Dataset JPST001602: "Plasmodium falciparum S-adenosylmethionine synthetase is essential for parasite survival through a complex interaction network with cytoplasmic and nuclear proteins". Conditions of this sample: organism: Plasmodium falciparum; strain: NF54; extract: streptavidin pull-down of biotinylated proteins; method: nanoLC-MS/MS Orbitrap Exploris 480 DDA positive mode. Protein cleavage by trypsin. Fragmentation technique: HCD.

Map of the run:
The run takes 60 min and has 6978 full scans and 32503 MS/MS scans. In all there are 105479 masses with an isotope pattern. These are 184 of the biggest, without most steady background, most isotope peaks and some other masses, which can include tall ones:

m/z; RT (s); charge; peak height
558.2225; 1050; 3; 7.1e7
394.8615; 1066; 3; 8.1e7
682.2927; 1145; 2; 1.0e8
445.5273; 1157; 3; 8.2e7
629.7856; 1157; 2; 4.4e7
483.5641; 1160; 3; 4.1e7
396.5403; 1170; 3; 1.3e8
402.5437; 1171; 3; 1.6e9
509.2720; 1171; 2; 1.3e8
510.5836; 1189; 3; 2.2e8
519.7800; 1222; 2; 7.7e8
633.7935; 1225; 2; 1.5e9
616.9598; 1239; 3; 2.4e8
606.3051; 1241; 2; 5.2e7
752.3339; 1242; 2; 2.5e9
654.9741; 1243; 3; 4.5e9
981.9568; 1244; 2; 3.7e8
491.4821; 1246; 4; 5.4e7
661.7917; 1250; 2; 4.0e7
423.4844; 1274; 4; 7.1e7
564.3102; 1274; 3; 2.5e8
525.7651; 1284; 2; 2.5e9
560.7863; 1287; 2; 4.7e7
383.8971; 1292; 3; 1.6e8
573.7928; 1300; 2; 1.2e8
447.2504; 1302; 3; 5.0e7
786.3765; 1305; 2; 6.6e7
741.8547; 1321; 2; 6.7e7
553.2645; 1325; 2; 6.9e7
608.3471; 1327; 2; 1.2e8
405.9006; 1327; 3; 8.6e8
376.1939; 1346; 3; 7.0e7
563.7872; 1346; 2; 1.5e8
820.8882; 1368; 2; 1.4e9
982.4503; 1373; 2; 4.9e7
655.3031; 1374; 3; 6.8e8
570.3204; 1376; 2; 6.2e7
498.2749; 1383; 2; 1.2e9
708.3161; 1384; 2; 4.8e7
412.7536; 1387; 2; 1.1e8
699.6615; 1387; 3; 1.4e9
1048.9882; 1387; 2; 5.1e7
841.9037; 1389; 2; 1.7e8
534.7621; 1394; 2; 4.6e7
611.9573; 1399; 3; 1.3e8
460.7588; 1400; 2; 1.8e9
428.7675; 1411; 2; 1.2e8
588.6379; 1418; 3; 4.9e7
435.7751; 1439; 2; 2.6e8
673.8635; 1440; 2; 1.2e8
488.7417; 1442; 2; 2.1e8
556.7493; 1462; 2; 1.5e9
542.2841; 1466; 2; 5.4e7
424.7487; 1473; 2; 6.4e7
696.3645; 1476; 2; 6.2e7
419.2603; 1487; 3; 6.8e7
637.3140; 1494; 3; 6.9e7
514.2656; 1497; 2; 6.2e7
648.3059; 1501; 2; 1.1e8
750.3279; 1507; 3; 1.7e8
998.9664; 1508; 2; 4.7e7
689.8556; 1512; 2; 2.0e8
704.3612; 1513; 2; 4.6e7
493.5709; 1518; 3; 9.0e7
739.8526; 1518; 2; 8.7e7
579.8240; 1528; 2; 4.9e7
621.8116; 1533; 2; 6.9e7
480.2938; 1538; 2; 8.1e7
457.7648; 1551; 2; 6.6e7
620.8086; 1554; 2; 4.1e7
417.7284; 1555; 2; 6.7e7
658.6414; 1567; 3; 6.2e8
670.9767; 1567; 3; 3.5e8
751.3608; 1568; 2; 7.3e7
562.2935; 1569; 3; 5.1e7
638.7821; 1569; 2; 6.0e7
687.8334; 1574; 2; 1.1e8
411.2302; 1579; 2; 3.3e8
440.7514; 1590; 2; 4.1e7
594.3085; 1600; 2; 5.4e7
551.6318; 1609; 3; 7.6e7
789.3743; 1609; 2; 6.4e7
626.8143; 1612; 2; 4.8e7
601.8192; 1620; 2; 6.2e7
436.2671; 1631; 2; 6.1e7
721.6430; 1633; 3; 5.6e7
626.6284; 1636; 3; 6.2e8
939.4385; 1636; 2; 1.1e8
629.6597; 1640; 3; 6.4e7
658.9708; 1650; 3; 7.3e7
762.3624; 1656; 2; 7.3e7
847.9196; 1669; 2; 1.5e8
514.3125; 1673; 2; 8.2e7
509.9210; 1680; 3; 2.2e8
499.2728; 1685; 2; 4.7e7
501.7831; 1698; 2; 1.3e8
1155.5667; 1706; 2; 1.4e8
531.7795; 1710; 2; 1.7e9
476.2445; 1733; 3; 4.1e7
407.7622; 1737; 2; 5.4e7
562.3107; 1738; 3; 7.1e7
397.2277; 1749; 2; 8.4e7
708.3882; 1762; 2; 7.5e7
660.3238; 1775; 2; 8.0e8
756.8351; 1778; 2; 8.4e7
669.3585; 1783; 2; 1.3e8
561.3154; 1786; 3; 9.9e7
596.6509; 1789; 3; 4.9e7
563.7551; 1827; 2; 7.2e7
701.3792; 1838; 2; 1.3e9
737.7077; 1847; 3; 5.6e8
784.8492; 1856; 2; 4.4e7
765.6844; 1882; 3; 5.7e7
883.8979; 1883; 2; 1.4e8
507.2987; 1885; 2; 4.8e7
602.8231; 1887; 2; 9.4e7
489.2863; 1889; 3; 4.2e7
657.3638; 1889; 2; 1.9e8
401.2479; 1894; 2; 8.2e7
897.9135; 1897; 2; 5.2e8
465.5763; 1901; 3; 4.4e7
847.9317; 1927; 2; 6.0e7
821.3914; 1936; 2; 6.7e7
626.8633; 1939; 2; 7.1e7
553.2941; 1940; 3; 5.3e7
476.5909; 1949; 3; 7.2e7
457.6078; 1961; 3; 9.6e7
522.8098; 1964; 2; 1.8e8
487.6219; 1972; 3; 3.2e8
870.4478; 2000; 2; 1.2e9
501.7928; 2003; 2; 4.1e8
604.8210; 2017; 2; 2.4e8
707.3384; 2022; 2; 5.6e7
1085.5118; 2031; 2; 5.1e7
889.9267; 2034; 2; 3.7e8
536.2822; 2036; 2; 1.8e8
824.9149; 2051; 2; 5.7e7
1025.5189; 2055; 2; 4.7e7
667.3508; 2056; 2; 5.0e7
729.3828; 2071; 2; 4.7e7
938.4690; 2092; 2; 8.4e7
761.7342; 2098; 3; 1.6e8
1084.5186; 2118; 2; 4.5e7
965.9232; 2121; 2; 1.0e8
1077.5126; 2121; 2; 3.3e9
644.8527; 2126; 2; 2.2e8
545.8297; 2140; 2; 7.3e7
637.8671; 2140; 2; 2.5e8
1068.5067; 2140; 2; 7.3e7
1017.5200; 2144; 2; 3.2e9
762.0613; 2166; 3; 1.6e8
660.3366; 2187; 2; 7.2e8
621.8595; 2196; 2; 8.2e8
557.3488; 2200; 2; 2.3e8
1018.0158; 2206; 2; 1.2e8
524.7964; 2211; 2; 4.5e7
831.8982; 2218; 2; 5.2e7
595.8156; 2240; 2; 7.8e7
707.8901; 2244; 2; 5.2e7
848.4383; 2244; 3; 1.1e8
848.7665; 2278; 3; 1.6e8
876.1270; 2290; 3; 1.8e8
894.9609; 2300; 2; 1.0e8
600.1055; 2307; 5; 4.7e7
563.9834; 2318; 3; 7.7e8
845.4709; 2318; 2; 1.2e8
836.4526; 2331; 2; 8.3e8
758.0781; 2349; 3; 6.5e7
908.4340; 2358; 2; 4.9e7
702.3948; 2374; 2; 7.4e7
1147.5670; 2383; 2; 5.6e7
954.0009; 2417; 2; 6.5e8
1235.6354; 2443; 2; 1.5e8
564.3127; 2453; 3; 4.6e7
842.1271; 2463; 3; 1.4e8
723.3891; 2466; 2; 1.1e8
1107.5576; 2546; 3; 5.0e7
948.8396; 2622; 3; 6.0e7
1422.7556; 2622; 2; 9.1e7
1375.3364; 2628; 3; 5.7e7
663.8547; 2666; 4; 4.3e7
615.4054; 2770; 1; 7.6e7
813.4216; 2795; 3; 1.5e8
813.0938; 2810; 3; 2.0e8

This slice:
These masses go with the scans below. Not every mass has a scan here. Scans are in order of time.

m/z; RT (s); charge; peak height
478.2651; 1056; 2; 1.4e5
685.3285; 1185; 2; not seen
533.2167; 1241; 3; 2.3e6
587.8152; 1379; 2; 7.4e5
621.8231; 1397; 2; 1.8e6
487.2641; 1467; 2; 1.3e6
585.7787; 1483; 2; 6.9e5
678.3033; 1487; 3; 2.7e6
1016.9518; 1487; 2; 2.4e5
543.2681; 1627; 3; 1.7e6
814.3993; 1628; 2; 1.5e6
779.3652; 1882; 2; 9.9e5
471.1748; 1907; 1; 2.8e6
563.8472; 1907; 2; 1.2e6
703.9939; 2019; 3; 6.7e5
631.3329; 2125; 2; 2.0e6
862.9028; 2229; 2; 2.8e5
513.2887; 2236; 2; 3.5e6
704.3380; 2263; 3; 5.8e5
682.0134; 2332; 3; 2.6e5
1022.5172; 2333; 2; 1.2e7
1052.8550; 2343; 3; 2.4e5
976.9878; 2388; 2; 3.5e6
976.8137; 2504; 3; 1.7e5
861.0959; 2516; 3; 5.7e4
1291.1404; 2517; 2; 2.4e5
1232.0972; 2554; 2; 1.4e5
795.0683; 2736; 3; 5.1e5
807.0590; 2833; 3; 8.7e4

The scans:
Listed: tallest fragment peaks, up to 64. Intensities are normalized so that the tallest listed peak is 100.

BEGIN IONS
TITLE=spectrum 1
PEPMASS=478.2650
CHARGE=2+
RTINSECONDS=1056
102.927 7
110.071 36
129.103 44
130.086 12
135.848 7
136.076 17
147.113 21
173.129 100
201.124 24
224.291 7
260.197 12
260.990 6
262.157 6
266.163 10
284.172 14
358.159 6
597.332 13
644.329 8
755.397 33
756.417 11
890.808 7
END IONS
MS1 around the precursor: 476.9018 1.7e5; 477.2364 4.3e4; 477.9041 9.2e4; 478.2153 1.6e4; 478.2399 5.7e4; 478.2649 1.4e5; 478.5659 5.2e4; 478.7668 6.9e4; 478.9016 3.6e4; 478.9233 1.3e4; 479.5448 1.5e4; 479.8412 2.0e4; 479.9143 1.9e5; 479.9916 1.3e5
Peaks accounted for:
147.113: y1 +K
284.172: y2 +H
597.332: y5 +ALE
755.397: y7 +SA
201.124: b2 +SI
129.103: y1-H2O
130.086: y1-NH3
266.163: y2-H2O
173.129: a2
110.071: Imm-H
Top hit: SISAALEHK 0.85; anything else 0.15

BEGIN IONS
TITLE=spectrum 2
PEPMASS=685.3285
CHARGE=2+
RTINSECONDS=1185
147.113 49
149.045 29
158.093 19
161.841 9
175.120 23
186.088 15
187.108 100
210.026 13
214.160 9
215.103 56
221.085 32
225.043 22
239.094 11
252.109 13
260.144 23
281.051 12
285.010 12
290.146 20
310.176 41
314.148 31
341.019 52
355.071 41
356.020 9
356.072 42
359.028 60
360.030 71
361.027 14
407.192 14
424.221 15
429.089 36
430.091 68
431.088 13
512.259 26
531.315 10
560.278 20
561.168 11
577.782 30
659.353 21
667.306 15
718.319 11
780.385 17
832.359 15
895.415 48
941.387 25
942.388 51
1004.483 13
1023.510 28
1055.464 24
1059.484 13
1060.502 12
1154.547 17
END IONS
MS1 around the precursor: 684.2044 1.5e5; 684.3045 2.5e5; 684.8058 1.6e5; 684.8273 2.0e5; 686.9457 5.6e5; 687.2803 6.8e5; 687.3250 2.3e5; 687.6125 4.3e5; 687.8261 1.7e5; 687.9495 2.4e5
Peaks accounted for:
147.113: y1 +K
310.176: y2 +Y
424.221: y3 +N
780.385: y6 +ENL
895.415: y7 +D
1023.510: y8 +K
512.259: y8++
1154.547: y9 +M
577.782: y9++
215.103: b2 +DV
718.319: b6
832.359: b7 +N
1059.484: b9 +LN
407.192: y3-NH3
187.108: a2
Top hit: DVMKDENLNYK via the M+1 peak 0.99

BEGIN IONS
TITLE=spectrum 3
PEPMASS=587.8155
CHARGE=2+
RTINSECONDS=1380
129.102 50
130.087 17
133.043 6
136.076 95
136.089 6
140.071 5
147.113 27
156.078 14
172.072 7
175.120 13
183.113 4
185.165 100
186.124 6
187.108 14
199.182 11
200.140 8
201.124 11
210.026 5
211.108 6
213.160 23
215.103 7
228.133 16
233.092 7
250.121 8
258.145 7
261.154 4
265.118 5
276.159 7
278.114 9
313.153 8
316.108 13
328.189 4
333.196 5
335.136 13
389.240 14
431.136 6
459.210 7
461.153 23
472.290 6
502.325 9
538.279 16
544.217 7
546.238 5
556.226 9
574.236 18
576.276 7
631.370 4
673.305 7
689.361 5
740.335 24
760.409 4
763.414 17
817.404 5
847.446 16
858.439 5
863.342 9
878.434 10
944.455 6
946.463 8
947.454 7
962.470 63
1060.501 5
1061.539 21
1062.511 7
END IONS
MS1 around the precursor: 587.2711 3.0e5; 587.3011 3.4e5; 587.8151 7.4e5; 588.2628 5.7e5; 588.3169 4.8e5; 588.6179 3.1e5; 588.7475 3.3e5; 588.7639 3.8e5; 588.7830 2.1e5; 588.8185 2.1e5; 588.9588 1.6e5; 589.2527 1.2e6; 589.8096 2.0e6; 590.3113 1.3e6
Peaks accounted for:
147.113: y1 +K
276.159: y2 +E
389.240: y3 +I
502.325: y4 +I
631.370: y5 +E
760.409: y6 +E
847.446: y7 +S
962.470: y8 +D
1061.539: y9 +V
213.160: b2 +IV
328.189: b3 +D
673.305: b6 +SEE
129.102: y1-H2O
130.087: y1-NH3
258.145: y2-H2O
944.455: y8-H2O
185.165: a2
459.210: int. SEEI
461.153: int. DSEE
Top hit: IVDSEEIIEK 0.99

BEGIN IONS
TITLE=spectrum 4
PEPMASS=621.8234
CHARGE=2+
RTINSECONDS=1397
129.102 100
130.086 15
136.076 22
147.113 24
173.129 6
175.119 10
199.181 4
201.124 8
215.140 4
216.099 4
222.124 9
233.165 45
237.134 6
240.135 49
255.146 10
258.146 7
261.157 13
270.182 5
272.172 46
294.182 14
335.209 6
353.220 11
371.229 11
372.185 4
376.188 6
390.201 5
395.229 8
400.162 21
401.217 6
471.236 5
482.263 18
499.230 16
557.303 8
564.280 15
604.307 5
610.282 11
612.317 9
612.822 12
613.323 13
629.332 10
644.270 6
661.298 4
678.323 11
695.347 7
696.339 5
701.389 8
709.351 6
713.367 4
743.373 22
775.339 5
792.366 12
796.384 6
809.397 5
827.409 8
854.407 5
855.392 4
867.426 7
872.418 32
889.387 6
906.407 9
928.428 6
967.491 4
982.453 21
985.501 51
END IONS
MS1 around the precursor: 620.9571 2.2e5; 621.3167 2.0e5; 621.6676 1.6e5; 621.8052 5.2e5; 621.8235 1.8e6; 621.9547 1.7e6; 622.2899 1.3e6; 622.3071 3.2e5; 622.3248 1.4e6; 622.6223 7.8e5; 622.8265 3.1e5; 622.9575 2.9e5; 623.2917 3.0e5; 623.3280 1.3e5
Peaks accounted for:
147.113: y1 +K
294.182: y2 +F
395.229: y3 +T
482.263: y4 +S
629.332: y5 +F
743.373: y6 +N
872.418: y7 +E
985.501: y8 +L
557.303: y9++ +K
258.146: b2 +EK
371.229: b3 +L
129.102: y1-H2O
130.086: y1-NH3
854.407: y7-H2O
855.392: y7-NH3
967.491: y8-H2O
240.135: b2-H2O
353.220: b3-H2O
612.822: precursor-H2O++
613.323: precursor-H2O++ isotope
Top hit: EKLENFSTFK 0.99
Probable second peptide in the scan: FDHVITNMNNNYEPR (3+), giving y1 175.119, y2 272.172, b3 400.162, y3 401.217, b4 499.230, y4 564.280, b5 612.317, y5 678.323, b6 713.367, y6 792.366, b7 827.409, y7 906.407

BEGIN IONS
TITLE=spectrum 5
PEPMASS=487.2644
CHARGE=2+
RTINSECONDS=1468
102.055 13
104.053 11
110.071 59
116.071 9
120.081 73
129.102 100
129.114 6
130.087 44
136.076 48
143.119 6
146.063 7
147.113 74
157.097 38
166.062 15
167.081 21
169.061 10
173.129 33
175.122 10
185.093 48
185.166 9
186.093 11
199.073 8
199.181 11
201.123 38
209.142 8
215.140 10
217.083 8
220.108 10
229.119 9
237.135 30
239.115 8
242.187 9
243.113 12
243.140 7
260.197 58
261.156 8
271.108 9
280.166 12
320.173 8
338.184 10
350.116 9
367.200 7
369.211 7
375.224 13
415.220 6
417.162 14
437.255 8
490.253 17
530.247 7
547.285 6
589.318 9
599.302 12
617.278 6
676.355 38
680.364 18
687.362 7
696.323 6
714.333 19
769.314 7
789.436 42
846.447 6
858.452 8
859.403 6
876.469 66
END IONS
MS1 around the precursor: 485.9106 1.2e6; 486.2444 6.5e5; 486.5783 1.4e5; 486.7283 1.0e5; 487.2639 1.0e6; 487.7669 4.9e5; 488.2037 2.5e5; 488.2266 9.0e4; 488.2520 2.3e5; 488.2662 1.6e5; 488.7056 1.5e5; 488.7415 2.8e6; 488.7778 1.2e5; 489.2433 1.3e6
Peaks accounted for:
147.113: y1 +K
260.197: y2 +I
375.224: y3 +D
490.253: y4 +D
589.318: y5 +V
676.355: y6 +S
789.436: y7 +L
876.469: y8 +S
185.093: b2 +PS
599.302: b6
714.333: b7 +D
129.102: y1-H2O
130.087: y1-NH3
242.187: y2-H2O
858.452: y8-H2O
167.081: b2-H2O
280.166: b3-H2O
367.200: b4-H2O
696.323: b7-H2O
157.097: a2
173.129: int. SL-CO
201.123: int. SL
229.119: int. DI
415.220: int. LSVD
417.162: int. SVDD
Top hit: PSLSVDDIK 0.99

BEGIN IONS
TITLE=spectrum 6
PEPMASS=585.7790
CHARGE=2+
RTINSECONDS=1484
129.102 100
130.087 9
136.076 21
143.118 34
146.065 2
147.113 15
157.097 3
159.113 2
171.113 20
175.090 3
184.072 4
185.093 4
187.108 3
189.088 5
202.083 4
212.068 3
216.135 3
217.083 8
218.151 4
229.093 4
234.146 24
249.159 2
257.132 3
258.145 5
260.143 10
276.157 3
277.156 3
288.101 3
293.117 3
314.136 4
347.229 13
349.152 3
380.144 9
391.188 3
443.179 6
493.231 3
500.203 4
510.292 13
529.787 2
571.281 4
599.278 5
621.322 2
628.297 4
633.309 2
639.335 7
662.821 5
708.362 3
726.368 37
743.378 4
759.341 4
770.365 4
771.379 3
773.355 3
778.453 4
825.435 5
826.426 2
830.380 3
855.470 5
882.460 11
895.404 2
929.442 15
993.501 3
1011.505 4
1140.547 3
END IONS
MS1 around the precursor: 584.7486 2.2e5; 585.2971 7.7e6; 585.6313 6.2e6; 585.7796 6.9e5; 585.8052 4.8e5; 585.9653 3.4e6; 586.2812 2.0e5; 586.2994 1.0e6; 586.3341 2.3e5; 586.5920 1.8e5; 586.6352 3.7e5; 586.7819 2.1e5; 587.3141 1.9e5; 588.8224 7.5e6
Peaks accounted for:
147.113: y1 +K
276.157: y2 +E
391.188: y3 +D
633.309: y5 +EI
770.365: y6 +H
288.101: b2 +[Acetyl]-MN
895.404: b7
129.102: y1-H2O
130.087: y1-NH3
258.145: y2-H2O
146.065: a1
Top hit: [Acetyl]-MNIHEIDEK 0.90
Probable second peptide in the scan: VAMKPSEEGVSEYLSK (3+), giving b2 171.113, y2 234.146, y3 347.229, y4 510.292, y5 639.335, y6 726.368, b7 743.378, y7 825.435, y8 882.460, b9 929.442, y9 1011.505, y10 1140.547

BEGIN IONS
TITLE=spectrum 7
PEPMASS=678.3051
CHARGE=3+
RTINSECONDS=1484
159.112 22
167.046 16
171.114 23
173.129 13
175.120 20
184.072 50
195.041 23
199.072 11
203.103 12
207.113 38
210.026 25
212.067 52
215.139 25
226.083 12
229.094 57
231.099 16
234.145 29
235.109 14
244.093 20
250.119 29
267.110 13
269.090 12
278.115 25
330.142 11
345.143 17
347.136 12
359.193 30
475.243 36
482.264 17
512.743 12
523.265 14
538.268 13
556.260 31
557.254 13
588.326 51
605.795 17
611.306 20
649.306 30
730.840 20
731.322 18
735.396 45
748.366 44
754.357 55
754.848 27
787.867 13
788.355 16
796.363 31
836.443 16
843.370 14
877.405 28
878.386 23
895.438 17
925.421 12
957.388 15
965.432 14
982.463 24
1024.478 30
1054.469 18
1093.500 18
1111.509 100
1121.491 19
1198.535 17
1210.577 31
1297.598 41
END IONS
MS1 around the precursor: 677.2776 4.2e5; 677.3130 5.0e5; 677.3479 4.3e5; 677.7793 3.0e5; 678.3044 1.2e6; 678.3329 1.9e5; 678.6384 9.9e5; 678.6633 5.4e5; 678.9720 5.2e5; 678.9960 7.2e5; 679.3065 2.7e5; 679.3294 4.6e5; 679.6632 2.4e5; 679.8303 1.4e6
Peaks accounted for:
234.145: y2 +SK
482.264: y4 +TF
611.306: y5 +E
748.366: y6 +H
877.405: y7 +E
1024.478: y8 +F
512.743: y8++
1111.509: y9 +S
556.260: y9++
1210.577: y10 +V
605.795: y10++
649.306: y11++ +S
730.840: y12++ +Y
787.867: y13++ +N
229.094: b2 +NN
330.142: b3 +T
1093.500: y9-H2O
212.067: b2-NH3
345.143: int. NTE
Top hit: NNTENYSVSFEHETFSK 0.99
Probable second peptide in the scan: RGNFLFTSESVNEGHPDK (3+), giving y3 359.193, b4 475.243, b5 588.326, b6 735.396, y7 796.363, b7 836.443, y9 982.463, y11 1198.535

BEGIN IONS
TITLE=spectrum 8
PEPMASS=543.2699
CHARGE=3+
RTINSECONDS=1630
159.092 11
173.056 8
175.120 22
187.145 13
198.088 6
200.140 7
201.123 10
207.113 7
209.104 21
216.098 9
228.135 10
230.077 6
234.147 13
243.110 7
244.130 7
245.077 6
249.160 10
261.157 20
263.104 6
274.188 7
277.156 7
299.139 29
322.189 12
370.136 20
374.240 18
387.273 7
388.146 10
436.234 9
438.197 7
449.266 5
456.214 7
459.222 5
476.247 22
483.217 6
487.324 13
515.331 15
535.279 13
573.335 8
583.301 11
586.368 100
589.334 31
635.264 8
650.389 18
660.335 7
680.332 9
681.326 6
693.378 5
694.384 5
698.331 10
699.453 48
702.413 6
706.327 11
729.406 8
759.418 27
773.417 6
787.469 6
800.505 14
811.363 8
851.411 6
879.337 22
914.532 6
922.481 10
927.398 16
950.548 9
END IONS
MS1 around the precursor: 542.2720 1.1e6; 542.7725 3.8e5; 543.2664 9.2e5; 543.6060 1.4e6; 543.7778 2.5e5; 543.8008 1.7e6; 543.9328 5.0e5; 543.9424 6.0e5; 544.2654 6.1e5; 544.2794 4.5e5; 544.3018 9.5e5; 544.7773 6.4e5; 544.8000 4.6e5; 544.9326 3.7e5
Peaks accounted for:
261.157: y2 +NK
374.240: y3 +I
487.324: y4 +I
650.389: y5 +Y
635.264: b5
879.337: b7 +ED
244.130: y2-NH3
Top hit: KEDFDEDVYIINK 0.90

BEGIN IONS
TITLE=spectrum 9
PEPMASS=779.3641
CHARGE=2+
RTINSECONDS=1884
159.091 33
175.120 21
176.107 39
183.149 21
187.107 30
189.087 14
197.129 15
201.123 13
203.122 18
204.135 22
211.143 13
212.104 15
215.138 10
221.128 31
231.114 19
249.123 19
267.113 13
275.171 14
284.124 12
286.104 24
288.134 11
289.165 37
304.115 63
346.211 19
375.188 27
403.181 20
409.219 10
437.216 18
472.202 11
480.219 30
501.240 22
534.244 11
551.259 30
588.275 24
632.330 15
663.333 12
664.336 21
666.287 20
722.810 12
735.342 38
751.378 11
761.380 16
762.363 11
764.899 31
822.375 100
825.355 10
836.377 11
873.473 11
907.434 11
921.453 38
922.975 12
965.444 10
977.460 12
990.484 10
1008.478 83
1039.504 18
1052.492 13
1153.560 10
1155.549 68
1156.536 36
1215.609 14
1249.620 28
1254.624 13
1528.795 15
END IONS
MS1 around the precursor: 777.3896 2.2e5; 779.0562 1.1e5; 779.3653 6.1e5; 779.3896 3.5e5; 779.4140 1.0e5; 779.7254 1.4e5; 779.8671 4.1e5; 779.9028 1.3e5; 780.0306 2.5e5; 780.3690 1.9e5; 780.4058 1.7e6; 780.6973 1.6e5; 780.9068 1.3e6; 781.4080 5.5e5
Peaks accounted for:
175.120: y1 +R
289.165: y2 +N
501.240: y4 +PD
588.275: y5 +S
735.342: y6 +F
822.375: y7 +S
921.453: y8 +V
1008.478: y9 +S
1155.549: y10 +F
1254.624: y11 +V
189.087: b2 +TS
304.115: b3 +D
403.181: b4 +V
990.484: y9-H2O
286.104: b3-H2O
375.188: a4
Top hit: TSDVFSVSFSPDNR 0.99

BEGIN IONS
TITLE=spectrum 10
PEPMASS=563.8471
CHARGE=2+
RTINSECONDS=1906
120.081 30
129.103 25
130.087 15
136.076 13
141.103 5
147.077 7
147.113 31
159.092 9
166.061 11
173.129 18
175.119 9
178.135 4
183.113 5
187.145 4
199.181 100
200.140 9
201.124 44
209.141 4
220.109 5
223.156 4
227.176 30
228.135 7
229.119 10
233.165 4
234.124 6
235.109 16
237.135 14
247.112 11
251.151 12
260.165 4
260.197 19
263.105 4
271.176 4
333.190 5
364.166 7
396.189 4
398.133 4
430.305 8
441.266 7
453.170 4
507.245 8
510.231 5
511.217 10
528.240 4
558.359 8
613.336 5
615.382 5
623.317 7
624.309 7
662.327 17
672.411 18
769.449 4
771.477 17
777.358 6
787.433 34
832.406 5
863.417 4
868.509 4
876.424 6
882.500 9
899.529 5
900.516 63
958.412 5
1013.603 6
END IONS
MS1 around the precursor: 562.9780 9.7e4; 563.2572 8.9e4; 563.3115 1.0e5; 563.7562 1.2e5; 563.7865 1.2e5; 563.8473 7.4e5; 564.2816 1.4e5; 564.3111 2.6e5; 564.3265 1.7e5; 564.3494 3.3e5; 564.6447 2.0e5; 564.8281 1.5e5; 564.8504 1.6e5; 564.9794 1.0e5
Peaks accounted for:
147.113: y1 +K
260.197: y2 +I
430.305: y4 +GL
558.359: y6 +GA
672.411: y7 +N
787.433: y8 +D
900.516: y9 +L
1013.603: y10 +I
227.176: b2 +LI
129.103: y1-H2O
130.087: y1-NH3
882.500: y9-H2O
199.181: a2
201.124: int. LD-CO
229.119: int. LD
Top hit: LILDNGAGLIK 0.99

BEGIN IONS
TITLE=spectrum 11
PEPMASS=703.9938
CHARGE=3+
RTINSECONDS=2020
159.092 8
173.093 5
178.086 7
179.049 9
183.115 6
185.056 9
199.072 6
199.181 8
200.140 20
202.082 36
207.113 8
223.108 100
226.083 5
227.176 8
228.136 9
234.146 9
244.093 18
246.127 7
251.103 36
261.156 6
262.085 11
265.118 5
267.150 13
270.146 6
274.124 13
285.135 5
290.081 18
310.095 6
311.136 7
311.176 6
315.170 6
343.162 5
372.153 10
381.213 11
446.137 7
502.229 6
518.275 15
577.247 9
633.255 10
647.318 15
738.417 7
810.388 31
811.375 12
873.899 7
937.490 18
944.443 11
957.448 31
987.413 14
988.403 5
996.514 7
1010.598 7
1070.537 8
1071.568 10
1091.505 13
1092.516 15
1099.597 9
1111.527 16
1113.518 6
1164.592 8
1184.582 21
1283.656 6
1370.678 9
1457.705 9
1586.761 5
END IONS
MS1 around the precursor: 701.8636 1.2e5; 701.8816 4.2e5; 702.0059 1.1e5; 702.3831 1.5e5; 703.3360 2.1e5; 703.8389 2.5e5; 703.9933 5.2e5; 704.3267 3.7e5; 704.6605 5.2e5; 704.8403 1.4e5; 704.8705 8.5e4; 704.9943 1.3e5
Peaks accounted for:
234.146: y2 +SK
381.213: y3 +F
518.275: y4 +H
647.318: y5 +E
810.388: y6 +Y
957.448: y7 +F
1070.537: y8 +I
1184.582: y9 +N
1283.656: y10 +V
1370.678: y11 +S
1457.705: y12 +S
1586.761: y13 +E
873.899: y14++ +C[Carbamidomethyl]
251.103: b2 +SY
223.108: a2
577.247: int. FYEH
Top hit: SYIC[Carbamidomethyl]ESSVNIFYEHFSK 0.99

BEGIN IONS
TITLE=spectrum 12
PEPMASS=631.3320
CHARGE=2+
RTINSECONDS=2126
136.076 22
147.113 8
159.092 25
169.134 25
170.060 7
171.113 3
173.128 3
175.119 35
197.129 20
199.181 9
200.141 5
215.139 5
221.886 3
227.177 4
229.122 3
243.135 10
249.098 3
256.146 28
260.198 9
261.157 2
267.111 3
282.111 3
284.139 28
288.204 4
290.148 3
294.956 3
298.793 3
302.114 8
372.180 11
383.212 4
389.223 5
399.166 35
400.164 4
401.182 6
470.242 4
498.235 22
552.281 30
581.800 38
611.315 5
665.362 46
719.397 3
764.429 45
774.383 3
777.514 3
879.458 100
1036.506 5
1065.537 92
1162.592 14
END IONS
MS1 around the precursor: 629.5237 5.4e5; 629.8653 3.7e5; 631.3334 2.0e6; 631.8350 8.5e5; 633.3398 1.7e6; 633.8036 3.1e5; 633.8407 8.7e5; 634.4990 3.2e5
Peaks accounted for:
175.119: y1 +R
290.148: y2 +D
552.281: y4 +YV
665.362: y5 +L
764.429: y6 +V
879.458: y7 +D
1065.537: y8 +W
1162.592: y9 +P
581.800: y9++
197.129: b2 +VP
383.212: b3 +W
498.235: b4 +D
169.134: a2
470.242: a4
256.146: int. PW-CO
284.139: int. PW
302.114: int. WD
399.166: int. PWD
401.182: int. WDV
774.383: int. PWDVLY
136.076: Imm-Y
159.092: Imm-W
Top hit: VPWDVLYVDR 0.99

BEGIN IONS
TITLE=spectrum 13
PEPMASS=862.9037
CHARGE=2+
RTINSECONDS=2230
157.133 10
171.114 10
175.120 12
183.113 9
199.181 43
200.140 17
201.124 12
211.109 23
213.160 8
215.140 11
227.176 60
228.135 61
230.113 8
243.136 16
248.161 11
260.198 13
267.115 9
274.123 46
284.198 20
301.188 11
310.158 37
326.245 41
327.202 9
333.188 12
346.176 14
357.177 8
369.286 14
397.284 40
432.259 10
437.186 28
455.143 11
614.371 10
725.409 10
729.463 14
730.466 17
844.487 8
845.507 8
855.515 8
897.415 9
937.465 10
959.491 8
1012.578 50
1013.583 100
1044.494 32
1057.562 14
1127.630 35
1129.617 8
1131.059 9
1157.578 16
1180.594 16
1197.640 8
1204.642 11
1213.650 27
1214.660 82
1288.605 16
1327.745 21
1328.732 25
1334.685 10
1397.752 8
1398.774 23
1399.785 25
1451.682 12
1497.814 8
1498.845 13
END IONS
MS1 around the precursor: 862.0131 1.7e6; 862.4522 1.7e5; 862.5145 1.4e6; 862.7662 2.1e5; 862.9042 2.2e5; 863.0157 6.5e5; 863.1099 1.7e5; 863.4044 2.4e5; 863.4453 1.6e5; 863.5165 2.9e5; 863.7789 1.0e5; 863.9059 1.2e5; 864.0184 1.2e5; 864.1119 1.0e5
Peaks accounted for:
248.161: y2 +TK
897.415: y7
1044.494: y8 +F
1157.578: y9 +I
1288.605: y10 +M
1451.682: y11 +Y
274.123: b2 +LC[Carbamidomethyl]
437.186: b3 +Y
Top hit: LC[Carbamidomethyl]YMIFEEDYITK 0.90

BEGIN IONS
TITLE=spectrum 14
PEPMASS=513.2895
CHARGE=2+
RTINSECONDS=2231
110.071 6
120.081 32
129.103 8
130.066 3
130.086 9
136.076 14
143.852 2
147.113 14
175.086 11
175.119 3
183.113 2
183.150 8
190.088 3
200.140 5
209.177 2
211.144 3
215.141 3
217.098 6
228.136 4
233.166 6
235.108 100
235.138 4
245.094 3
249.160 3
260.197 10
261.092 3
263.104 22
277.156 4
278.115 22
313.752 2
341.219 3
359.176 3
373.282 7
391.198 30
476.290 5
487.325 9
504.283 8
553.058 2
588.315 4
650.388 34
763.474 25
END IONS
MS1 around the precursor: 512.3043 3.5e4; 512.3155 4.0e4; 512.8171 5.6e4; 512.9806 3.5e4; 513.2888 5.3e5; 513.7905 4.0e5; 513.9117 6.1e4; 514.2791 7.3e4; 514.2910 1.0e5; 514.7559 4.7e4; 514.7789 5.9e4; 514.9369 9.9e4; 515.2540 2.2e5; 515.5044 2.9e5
Peaks accounted for:
147.113: y1 +K
260.197: y2 +L
373.282: y3 +I
487.325: y4 +N
650.388: y5 +Y
763.474: y6 +I
263.104: b2 +DF
129.103: y1-H2O
130.086: y1-NH3
245.094: b2-H2O
235.108: a2
504.283: precursor-H2O++
200.140: int. NI-CO
228.136: int. NI
249.160: int. IY-CO
277.156: int. IY
278.115: int. YN
341.219: int. NIL
391.198: int. IYN
120.081: Imm-F
136.076: Imm-Y
Top hit: DFIYNILK 0.99

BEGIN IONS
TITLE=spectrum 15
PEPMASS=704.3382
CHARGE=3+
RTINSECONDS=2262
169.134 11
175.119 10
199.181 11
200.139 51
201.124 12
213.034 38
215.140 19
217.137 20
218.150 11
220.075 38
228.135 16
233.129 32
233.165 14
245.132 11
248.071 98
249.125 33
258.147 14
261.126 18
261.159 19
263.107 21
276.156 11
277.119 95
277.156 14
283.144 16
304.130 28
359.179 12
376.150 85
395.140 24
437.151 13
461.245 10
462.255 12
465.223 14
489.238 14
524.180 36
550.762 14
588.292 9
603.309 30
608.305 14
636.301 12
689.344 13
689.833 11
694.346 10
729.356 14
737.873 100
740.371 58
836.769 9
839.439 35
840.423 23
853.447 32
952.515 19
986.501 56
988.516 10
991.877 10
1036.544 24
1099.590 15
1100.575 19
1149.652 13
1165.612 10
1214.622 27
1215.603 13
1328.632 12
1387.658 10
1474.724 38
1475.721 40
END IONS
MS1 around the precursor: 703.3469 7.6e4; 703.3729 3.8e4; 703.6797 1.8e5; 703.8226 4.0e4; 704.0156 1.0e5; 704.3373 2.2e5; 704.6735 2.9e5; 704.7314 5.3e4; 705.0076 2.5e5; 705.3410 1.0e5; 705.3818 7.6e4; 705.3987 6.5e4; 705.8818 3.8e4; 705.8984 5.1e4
Peaks accounted for:
276.156: y2 +EK
603.309: y5 +NNV
740.371: y6 +H
839.439: y7 +V
986.501: y8 +F
1099.590: y9 +I
1214.622: y10 +D
689.344: y11++ +Y
1474.724: y12 +P
737.873: y12++
248.071: b2 +SC[Carbamidomethyl]
395.140: b3 +F
524.180: b4 +E
258.147: y2-H2O
729.356: y12-NH3++
220.075: a2
376.150: int. PYD
437.151: int. C[Carbamidomethyl]FE
465.223: int. VHNN
489.238: int. IPYD
636.301: int. PYDIF
1475.721: y12 isotope
Top hit: SC[Carbamidomethyl]FEIPYDIFVHNNVEK 0.99

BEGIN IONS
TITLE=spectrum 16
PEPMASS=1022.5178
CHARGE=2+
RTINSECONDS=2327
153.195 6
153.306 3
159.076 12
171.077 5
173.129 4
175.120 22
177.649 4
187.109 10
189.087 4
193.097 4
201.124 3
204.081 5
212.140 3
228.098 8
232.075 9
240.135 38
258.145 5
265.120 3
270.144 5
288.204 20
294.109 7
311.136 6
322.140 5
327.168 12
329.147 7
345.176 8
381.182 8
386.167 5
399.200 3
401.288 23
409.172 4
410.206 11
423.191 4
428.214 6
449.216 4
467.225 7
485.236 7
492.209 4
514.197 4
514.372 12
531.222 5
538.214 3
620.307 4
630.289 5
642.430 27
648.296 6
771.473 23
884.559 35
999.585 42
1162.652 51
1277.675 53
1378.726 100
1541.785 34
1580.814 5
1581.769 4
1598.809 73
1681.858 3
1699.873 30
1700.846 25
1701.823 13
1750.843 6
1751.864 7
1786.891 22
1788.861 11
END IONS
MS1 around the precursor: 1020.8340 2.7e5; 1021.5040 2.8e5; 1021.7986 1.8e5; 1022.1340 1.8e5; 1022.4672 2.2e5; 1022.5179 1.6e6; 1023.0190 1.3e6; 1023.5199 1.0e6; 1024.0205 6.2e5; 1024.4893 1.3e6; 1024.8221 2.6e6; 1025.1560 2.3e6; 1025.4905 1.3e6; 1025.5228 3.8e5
Peaks accounted for:
175.120: y1 +R
288.204: y2 +L
401.288: y3 +I
514.372: y4 +I
642.430: y5 +Q
771.473: y6 +E
884.559: y7 +L
999.585: y8 +D
1162.652: y9 +Y
1277.675: y10 +D
1378.726: y11 +T
1541.785: y12 +Y
1598.809: y13 +G
1786.891: y15 +ST
159.076: b2 +GT
258.145: b3 +V
345.176: b4 +S
1581.769: y13-NH3
1681.858: y14-H2O
240.135: b3-H2O
327.168: b4-H2O
428.214: b5-H2O
485.236: b6-H2O
648.296: b7-H2O
171.077: int. ST-H2O
173.129: int. TV-CO
187.109: int. VS
189.087: int. ST
201.124: int. TV
265.120: int. YT
322.140: int. TGY
409.172: int. STGY
423.191: int. TGYT
Top hit: GTVSTGYTDYDLEQIILR 0.99

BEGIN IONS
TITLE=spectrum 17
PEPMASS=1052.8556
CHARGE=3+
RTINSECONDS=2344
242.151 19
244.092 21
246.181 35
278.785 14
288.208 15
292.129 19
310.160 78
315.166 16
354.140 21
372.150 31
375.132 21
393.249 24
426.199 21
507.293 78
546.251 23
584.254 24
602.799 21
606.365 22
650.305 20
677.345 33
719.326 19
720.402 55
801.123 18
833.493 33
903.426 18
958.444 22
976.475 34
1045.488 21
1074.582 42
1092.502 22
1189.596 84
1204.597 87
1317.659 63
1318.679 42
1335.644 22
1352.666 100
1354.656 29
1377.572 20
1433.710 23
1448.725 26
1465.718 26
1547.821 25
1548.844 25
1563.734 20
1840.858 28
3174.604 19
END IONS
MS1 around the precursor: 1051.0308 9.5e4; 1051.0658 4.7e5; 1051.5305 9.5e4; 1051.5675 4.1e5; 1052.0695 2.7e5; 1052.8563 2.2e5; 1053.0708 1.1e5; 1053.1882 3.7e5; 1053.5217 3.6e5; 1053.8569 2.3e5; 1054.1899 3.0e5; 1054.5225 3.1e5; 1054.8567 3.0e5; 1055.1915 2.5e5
Peaks accounted for:
246.181: y2 +VK
393.249: y3 +F
507.293: y4 +N
606.365: y5 +V
720.402: y6 +N
1074.582: y7 +K[Biotin]
1189.596: y8 +D
1352.666: y9 +Y
315.166: b3 +LSN
719.326: b6 +EQF
976.475: b8 +KE
546.251: b9++ +D
1204.597: b10 +I
602.799: b10++
1317.659: b11 +I
1448.725: b12 +M
1335.644: y9-NH3
426.199: b4-H2O
958.444: b8-H2O
244.092: int. NE
354.140: int. NEQ-H2O
372.150: int. NEQ
375.132: int. MEN
584.254: int. DK[Biotin]N
Top hit: LSNEQFKEDIIMENLYDK[Biotin]NVNFVK 0.90

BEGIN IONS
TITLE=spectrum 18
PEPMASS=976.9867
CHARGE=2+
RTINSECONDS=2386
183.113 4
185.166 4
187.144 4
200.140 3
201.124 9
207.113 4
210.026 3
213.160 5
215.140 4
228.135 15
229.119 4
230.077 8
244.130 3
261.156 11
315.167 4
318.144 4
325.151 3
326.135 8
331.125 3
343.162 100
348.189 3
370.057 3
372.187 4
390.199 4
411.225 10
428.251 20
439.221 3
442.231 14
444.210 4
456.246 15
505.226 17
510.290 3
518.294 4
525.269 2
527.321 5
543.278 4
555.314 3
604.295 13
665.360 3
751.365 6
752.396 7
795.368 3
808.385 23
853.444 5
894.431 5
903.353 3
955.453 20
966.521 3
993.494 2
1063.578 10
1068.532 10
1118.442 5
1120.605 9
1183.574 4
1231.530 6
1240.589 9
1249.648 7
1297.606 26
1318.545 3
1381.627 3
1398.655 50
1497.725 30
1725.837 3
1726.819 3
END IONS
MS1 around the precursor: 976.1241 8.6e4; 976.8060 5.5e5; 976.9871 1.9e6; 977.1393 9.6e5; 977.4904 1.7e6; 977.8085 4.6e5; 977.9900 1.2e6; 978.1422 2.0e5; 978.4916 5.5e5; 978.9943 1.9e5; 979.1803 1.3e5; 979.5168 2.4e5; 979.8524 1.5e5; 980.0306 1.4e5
Peaks accounted for:
261.156: y2 +NK
390.199: y3 +E
505.226: y4 +D
604.295: y5 +V
751.365: y6 +F
808.385: y7 +G
955.453: y8 +F
1068.532: y9 +I
1183.574: y10 +D
1240.589: y11 +G
1297.606: y12 +G
1398.655: y13 +T
1497.725: y14 +V
1725.837: y16 +DI
228.135: b2 +LN
343.162: b3 +D
456.246: b4 +I
555.314: b5 +V
244.130: y2-NH3
372.187: y3-H2O
1381.627: y13-NH3
325.151: b3-H2O
326.135: b3-NH3
439.221: b4-NH3
752.396: b8-H2O
200.140: a2
315.167: a3
428.251: a4
527.321: a5
183.113: int. VT-H2O
185.166: int. IV-CO
201.124: int. VT
213.160: int. IV
229.119: int. DI
230.077: int. ND
331.125: int. TGGD
442.231: int. NDIV
Top hit: LNDIVTGGDIFGFVDENK 0.99
Probable second peptide in the scan: FSDEGTHESQISFTIEGPLTSFGLSNK (3+), giving y3 348.189, y5 518.294, y6 665.360, y8 853.444, b8 903.353, y9 966.521, y10 1063.578, b10 1118.442, y11 1120.605, b11 1231.530, y12 1249.648

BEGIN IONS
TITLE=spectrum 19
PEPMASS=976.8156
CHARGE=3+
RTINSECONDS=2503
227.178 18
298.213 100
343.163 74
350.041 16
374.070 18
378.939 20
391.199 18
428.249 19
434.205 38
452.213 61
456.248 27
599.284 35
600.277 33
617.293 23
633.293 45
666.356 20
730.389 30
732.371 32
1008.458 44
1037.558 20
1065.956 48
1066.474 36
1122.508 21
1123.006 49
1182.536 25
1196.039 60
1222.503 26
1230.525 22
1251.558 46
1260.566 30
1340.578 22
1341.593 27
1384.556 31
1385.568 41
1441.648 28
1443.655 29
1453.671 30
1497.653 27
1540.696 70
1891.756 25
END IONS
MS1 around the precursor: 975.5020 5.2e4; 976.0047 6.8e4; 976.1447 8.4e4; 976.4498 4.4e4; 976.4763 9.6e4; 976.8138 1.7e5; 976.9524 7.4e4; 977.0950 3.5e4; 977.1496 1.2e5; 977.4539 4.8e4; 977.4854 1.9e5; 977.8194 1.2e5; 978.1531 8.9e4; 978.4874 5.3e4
Peaks accounted for: no assignments
Top hit: no peptide assigned

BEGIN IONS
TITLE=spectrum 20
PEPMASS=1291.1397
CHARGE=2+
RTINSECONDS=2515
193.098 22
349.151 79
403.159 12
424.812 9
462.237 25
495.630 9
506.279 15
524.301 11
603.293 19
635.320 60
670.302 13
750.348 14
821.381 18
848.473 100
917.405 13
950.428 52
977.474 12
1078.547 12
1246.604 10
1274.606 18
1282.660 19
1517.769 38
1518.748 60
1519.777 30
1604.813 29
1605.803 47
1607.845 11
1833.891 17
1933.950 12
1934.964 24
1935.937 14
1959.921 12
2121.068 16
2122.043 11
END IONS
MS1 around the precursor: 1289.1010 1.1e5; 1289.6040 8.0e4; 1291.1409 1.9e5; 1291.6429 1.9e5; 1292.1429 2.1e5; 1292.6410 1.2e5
Peaks accounted for:
848.473: y7
1517.769: y13
1604.813: y14 +S
1933.950: y17 +TDI
349.151: b3 +GYQ
462.237: b4 +I
977.474: b8
506.279: y4-H2O
193.098: a2
403.159: int. WTD
603.293: int. PNIMF
670.302: int. PTIEND
1605.803: y14 isotope
1934.964: y17 isotope
Top hit: GYQIWTDISPTIENDPNIMFVK 0.90

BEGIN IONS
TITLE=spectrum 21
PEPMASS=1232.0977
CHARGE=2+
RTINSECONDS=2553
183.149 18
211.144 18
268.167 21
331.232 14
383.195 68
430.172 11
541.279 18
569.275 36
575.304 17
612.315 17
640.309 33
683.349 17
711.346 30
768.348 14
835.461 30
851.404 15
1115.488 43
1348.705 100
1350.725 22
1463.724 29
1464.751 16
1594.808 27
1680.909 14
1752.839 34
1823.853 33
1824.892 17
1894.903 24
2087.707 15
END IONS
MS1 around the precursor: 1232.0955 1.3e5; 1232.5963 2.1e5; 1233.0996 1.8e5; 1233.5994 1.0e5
Peaks accounted for:
331.232: y3 +AIK
575.304: y5 +ED
835.461: y7 +FI
1348.705: y12
1463.724: y13 +D
1752.839: y16 +GTM
1823.853: y17 +A
1894.903: y18 +A
211.144: b2 +PL
268.167: b3 +G
383.195: b4 +D
569.275: b5 +W
640.309: b6 +A
711.346: b7 +A
1115.488: b11
851.404: b9-H2O
183.149: a2
541.279: a5
612.315: a6
683.349: a7
430.172: int. GDWA
Top hit: PLGDWAAGTMDPESSIFIEDAIK 0.99

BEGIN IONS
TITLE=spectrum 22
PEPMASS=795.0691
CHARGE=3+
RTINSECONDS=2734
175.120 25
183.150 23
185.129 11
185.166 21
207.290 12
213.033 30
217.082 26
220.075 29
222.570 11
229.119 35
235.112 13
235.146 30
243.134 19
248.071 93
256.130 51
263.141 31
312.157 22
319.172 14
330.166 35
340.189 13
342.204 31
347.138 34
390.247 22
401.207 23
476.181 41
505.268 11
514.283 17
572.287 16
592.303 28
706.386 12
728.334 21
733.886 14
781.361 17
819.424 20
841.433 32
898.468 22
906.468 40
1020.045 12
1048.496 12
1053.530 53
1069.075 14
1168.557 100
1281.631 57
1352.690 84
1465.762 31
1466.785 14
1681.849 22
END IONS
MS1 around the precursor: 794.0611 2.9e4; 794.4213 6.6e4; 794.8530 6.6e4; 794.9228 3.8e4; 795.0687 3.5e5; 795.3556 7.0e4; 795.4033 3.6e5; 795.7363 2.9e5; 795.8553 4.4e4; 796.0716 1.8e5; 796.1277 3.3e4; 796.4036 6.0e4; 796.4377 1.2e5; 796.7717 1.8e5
Peaks accounted for:
175.120: y1 +R
390.247: y3 +SK
505.268: y4 +D
592.303: y5 +S
819.424: y7 +NL
906.468: y8 +S
1053.530: y9 +F
1168.557: y10 +D
1281.631: y11 +L
1352.690: y12 +A
1465.762: y13 +L
1681.849: y15 +SE
841.433: y15++
248.071: b2 +SC[Carbamidomethyl]
347.138: b3 +V
476.181: b4 +E
401.207: y7-H2O++
220.075: a2
185.129: int. LA
217.082: int. SE
229.119: int. VE
243.134: int. EL
312.157: int. ISE-H2O
330.166: int. ISE
342.204: int. VEL
Top hit: SC[Carbamidomethyl]VELISELALDFSNLSDSKR 0.99

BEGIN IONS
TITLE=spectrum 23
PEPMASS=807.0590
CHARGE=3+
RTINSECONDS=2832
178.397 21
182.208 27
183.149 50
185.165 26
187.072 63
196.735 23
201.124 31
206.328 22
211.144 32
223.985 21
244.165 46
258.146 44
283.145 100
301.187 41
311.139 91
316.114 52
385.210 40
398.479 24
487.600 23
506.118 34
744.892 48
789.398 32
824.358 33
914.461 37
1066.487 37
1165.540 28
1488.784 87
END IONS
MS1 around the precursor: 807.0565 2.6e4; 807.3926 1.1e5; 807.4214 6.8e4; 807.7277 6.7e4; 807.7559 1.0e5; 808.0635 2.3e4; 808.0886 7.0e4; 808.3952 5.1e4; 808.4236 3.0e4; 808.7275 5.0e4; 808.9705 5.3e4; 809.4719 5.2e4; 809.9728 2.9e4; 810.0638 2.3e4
Peaks accounted for: no assignments
Top hit: no peptide assigned

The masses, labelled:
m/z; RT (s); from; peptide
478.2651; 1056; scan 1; SISAALEHK
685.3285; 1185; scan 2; DVMKDENLNYK via the M+1 peak
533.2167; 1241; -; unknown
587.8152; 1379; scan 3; IVDSEEIIEK
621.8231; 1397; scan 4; EKLENFSTFK
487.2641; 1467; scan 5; PSLSVDDIK
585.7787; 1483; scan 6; [Acetyl]-MNIHEIDEK
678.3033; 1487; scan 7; NNTENYSVSFEHETFSK
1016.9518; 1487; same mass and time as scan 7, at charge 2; NNTENYSVSFEHETFSK
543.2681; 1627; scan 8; KEDFDEDVYIINK
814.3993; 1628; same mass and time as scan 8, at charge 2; KEDFDEDVYIINK
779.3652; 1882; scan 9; TSDVFSVSFSPDNR
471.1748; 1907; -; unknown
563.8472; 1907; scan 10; LILDNGAGLIK
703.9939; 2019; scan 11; SYIC[Carbamidomethyl]ESSVNIFYEHFSK
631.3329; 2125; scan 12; VPWDVLYVDR
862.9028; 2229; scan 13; LC[Carbamidomethyl]YMIFEEDYITK
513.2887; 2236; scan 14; DFIYNILK
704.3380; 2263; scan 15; SC[Carbamidomethyl]FEIPYDIFVHNNVEK
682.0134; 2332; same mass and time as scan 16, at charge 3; GTVSTGYTDYDLEQIILR
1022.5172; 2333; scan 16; GTVSTGYTDYDLEQIILR
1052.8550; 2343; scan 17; LSNEQFKEDIIMENLYDK[Biotin]NVNFVK
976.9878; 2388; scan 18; LNDIVTGGDIFGFVDENK
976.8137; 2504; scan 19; unknown
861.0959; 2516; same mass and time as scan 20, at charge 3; GYQIWTDISPTIENDPNIMFVK
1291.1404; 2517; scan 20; GYQIWTDISPTIENDPNIMFVK
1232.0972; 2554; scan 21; PLGDWAAGTMDPESSIFIEDAIK
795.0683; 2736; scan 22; SC[Carbamidomethyl]VELISELALDFSNLSDSKR
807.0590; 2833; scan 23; unknown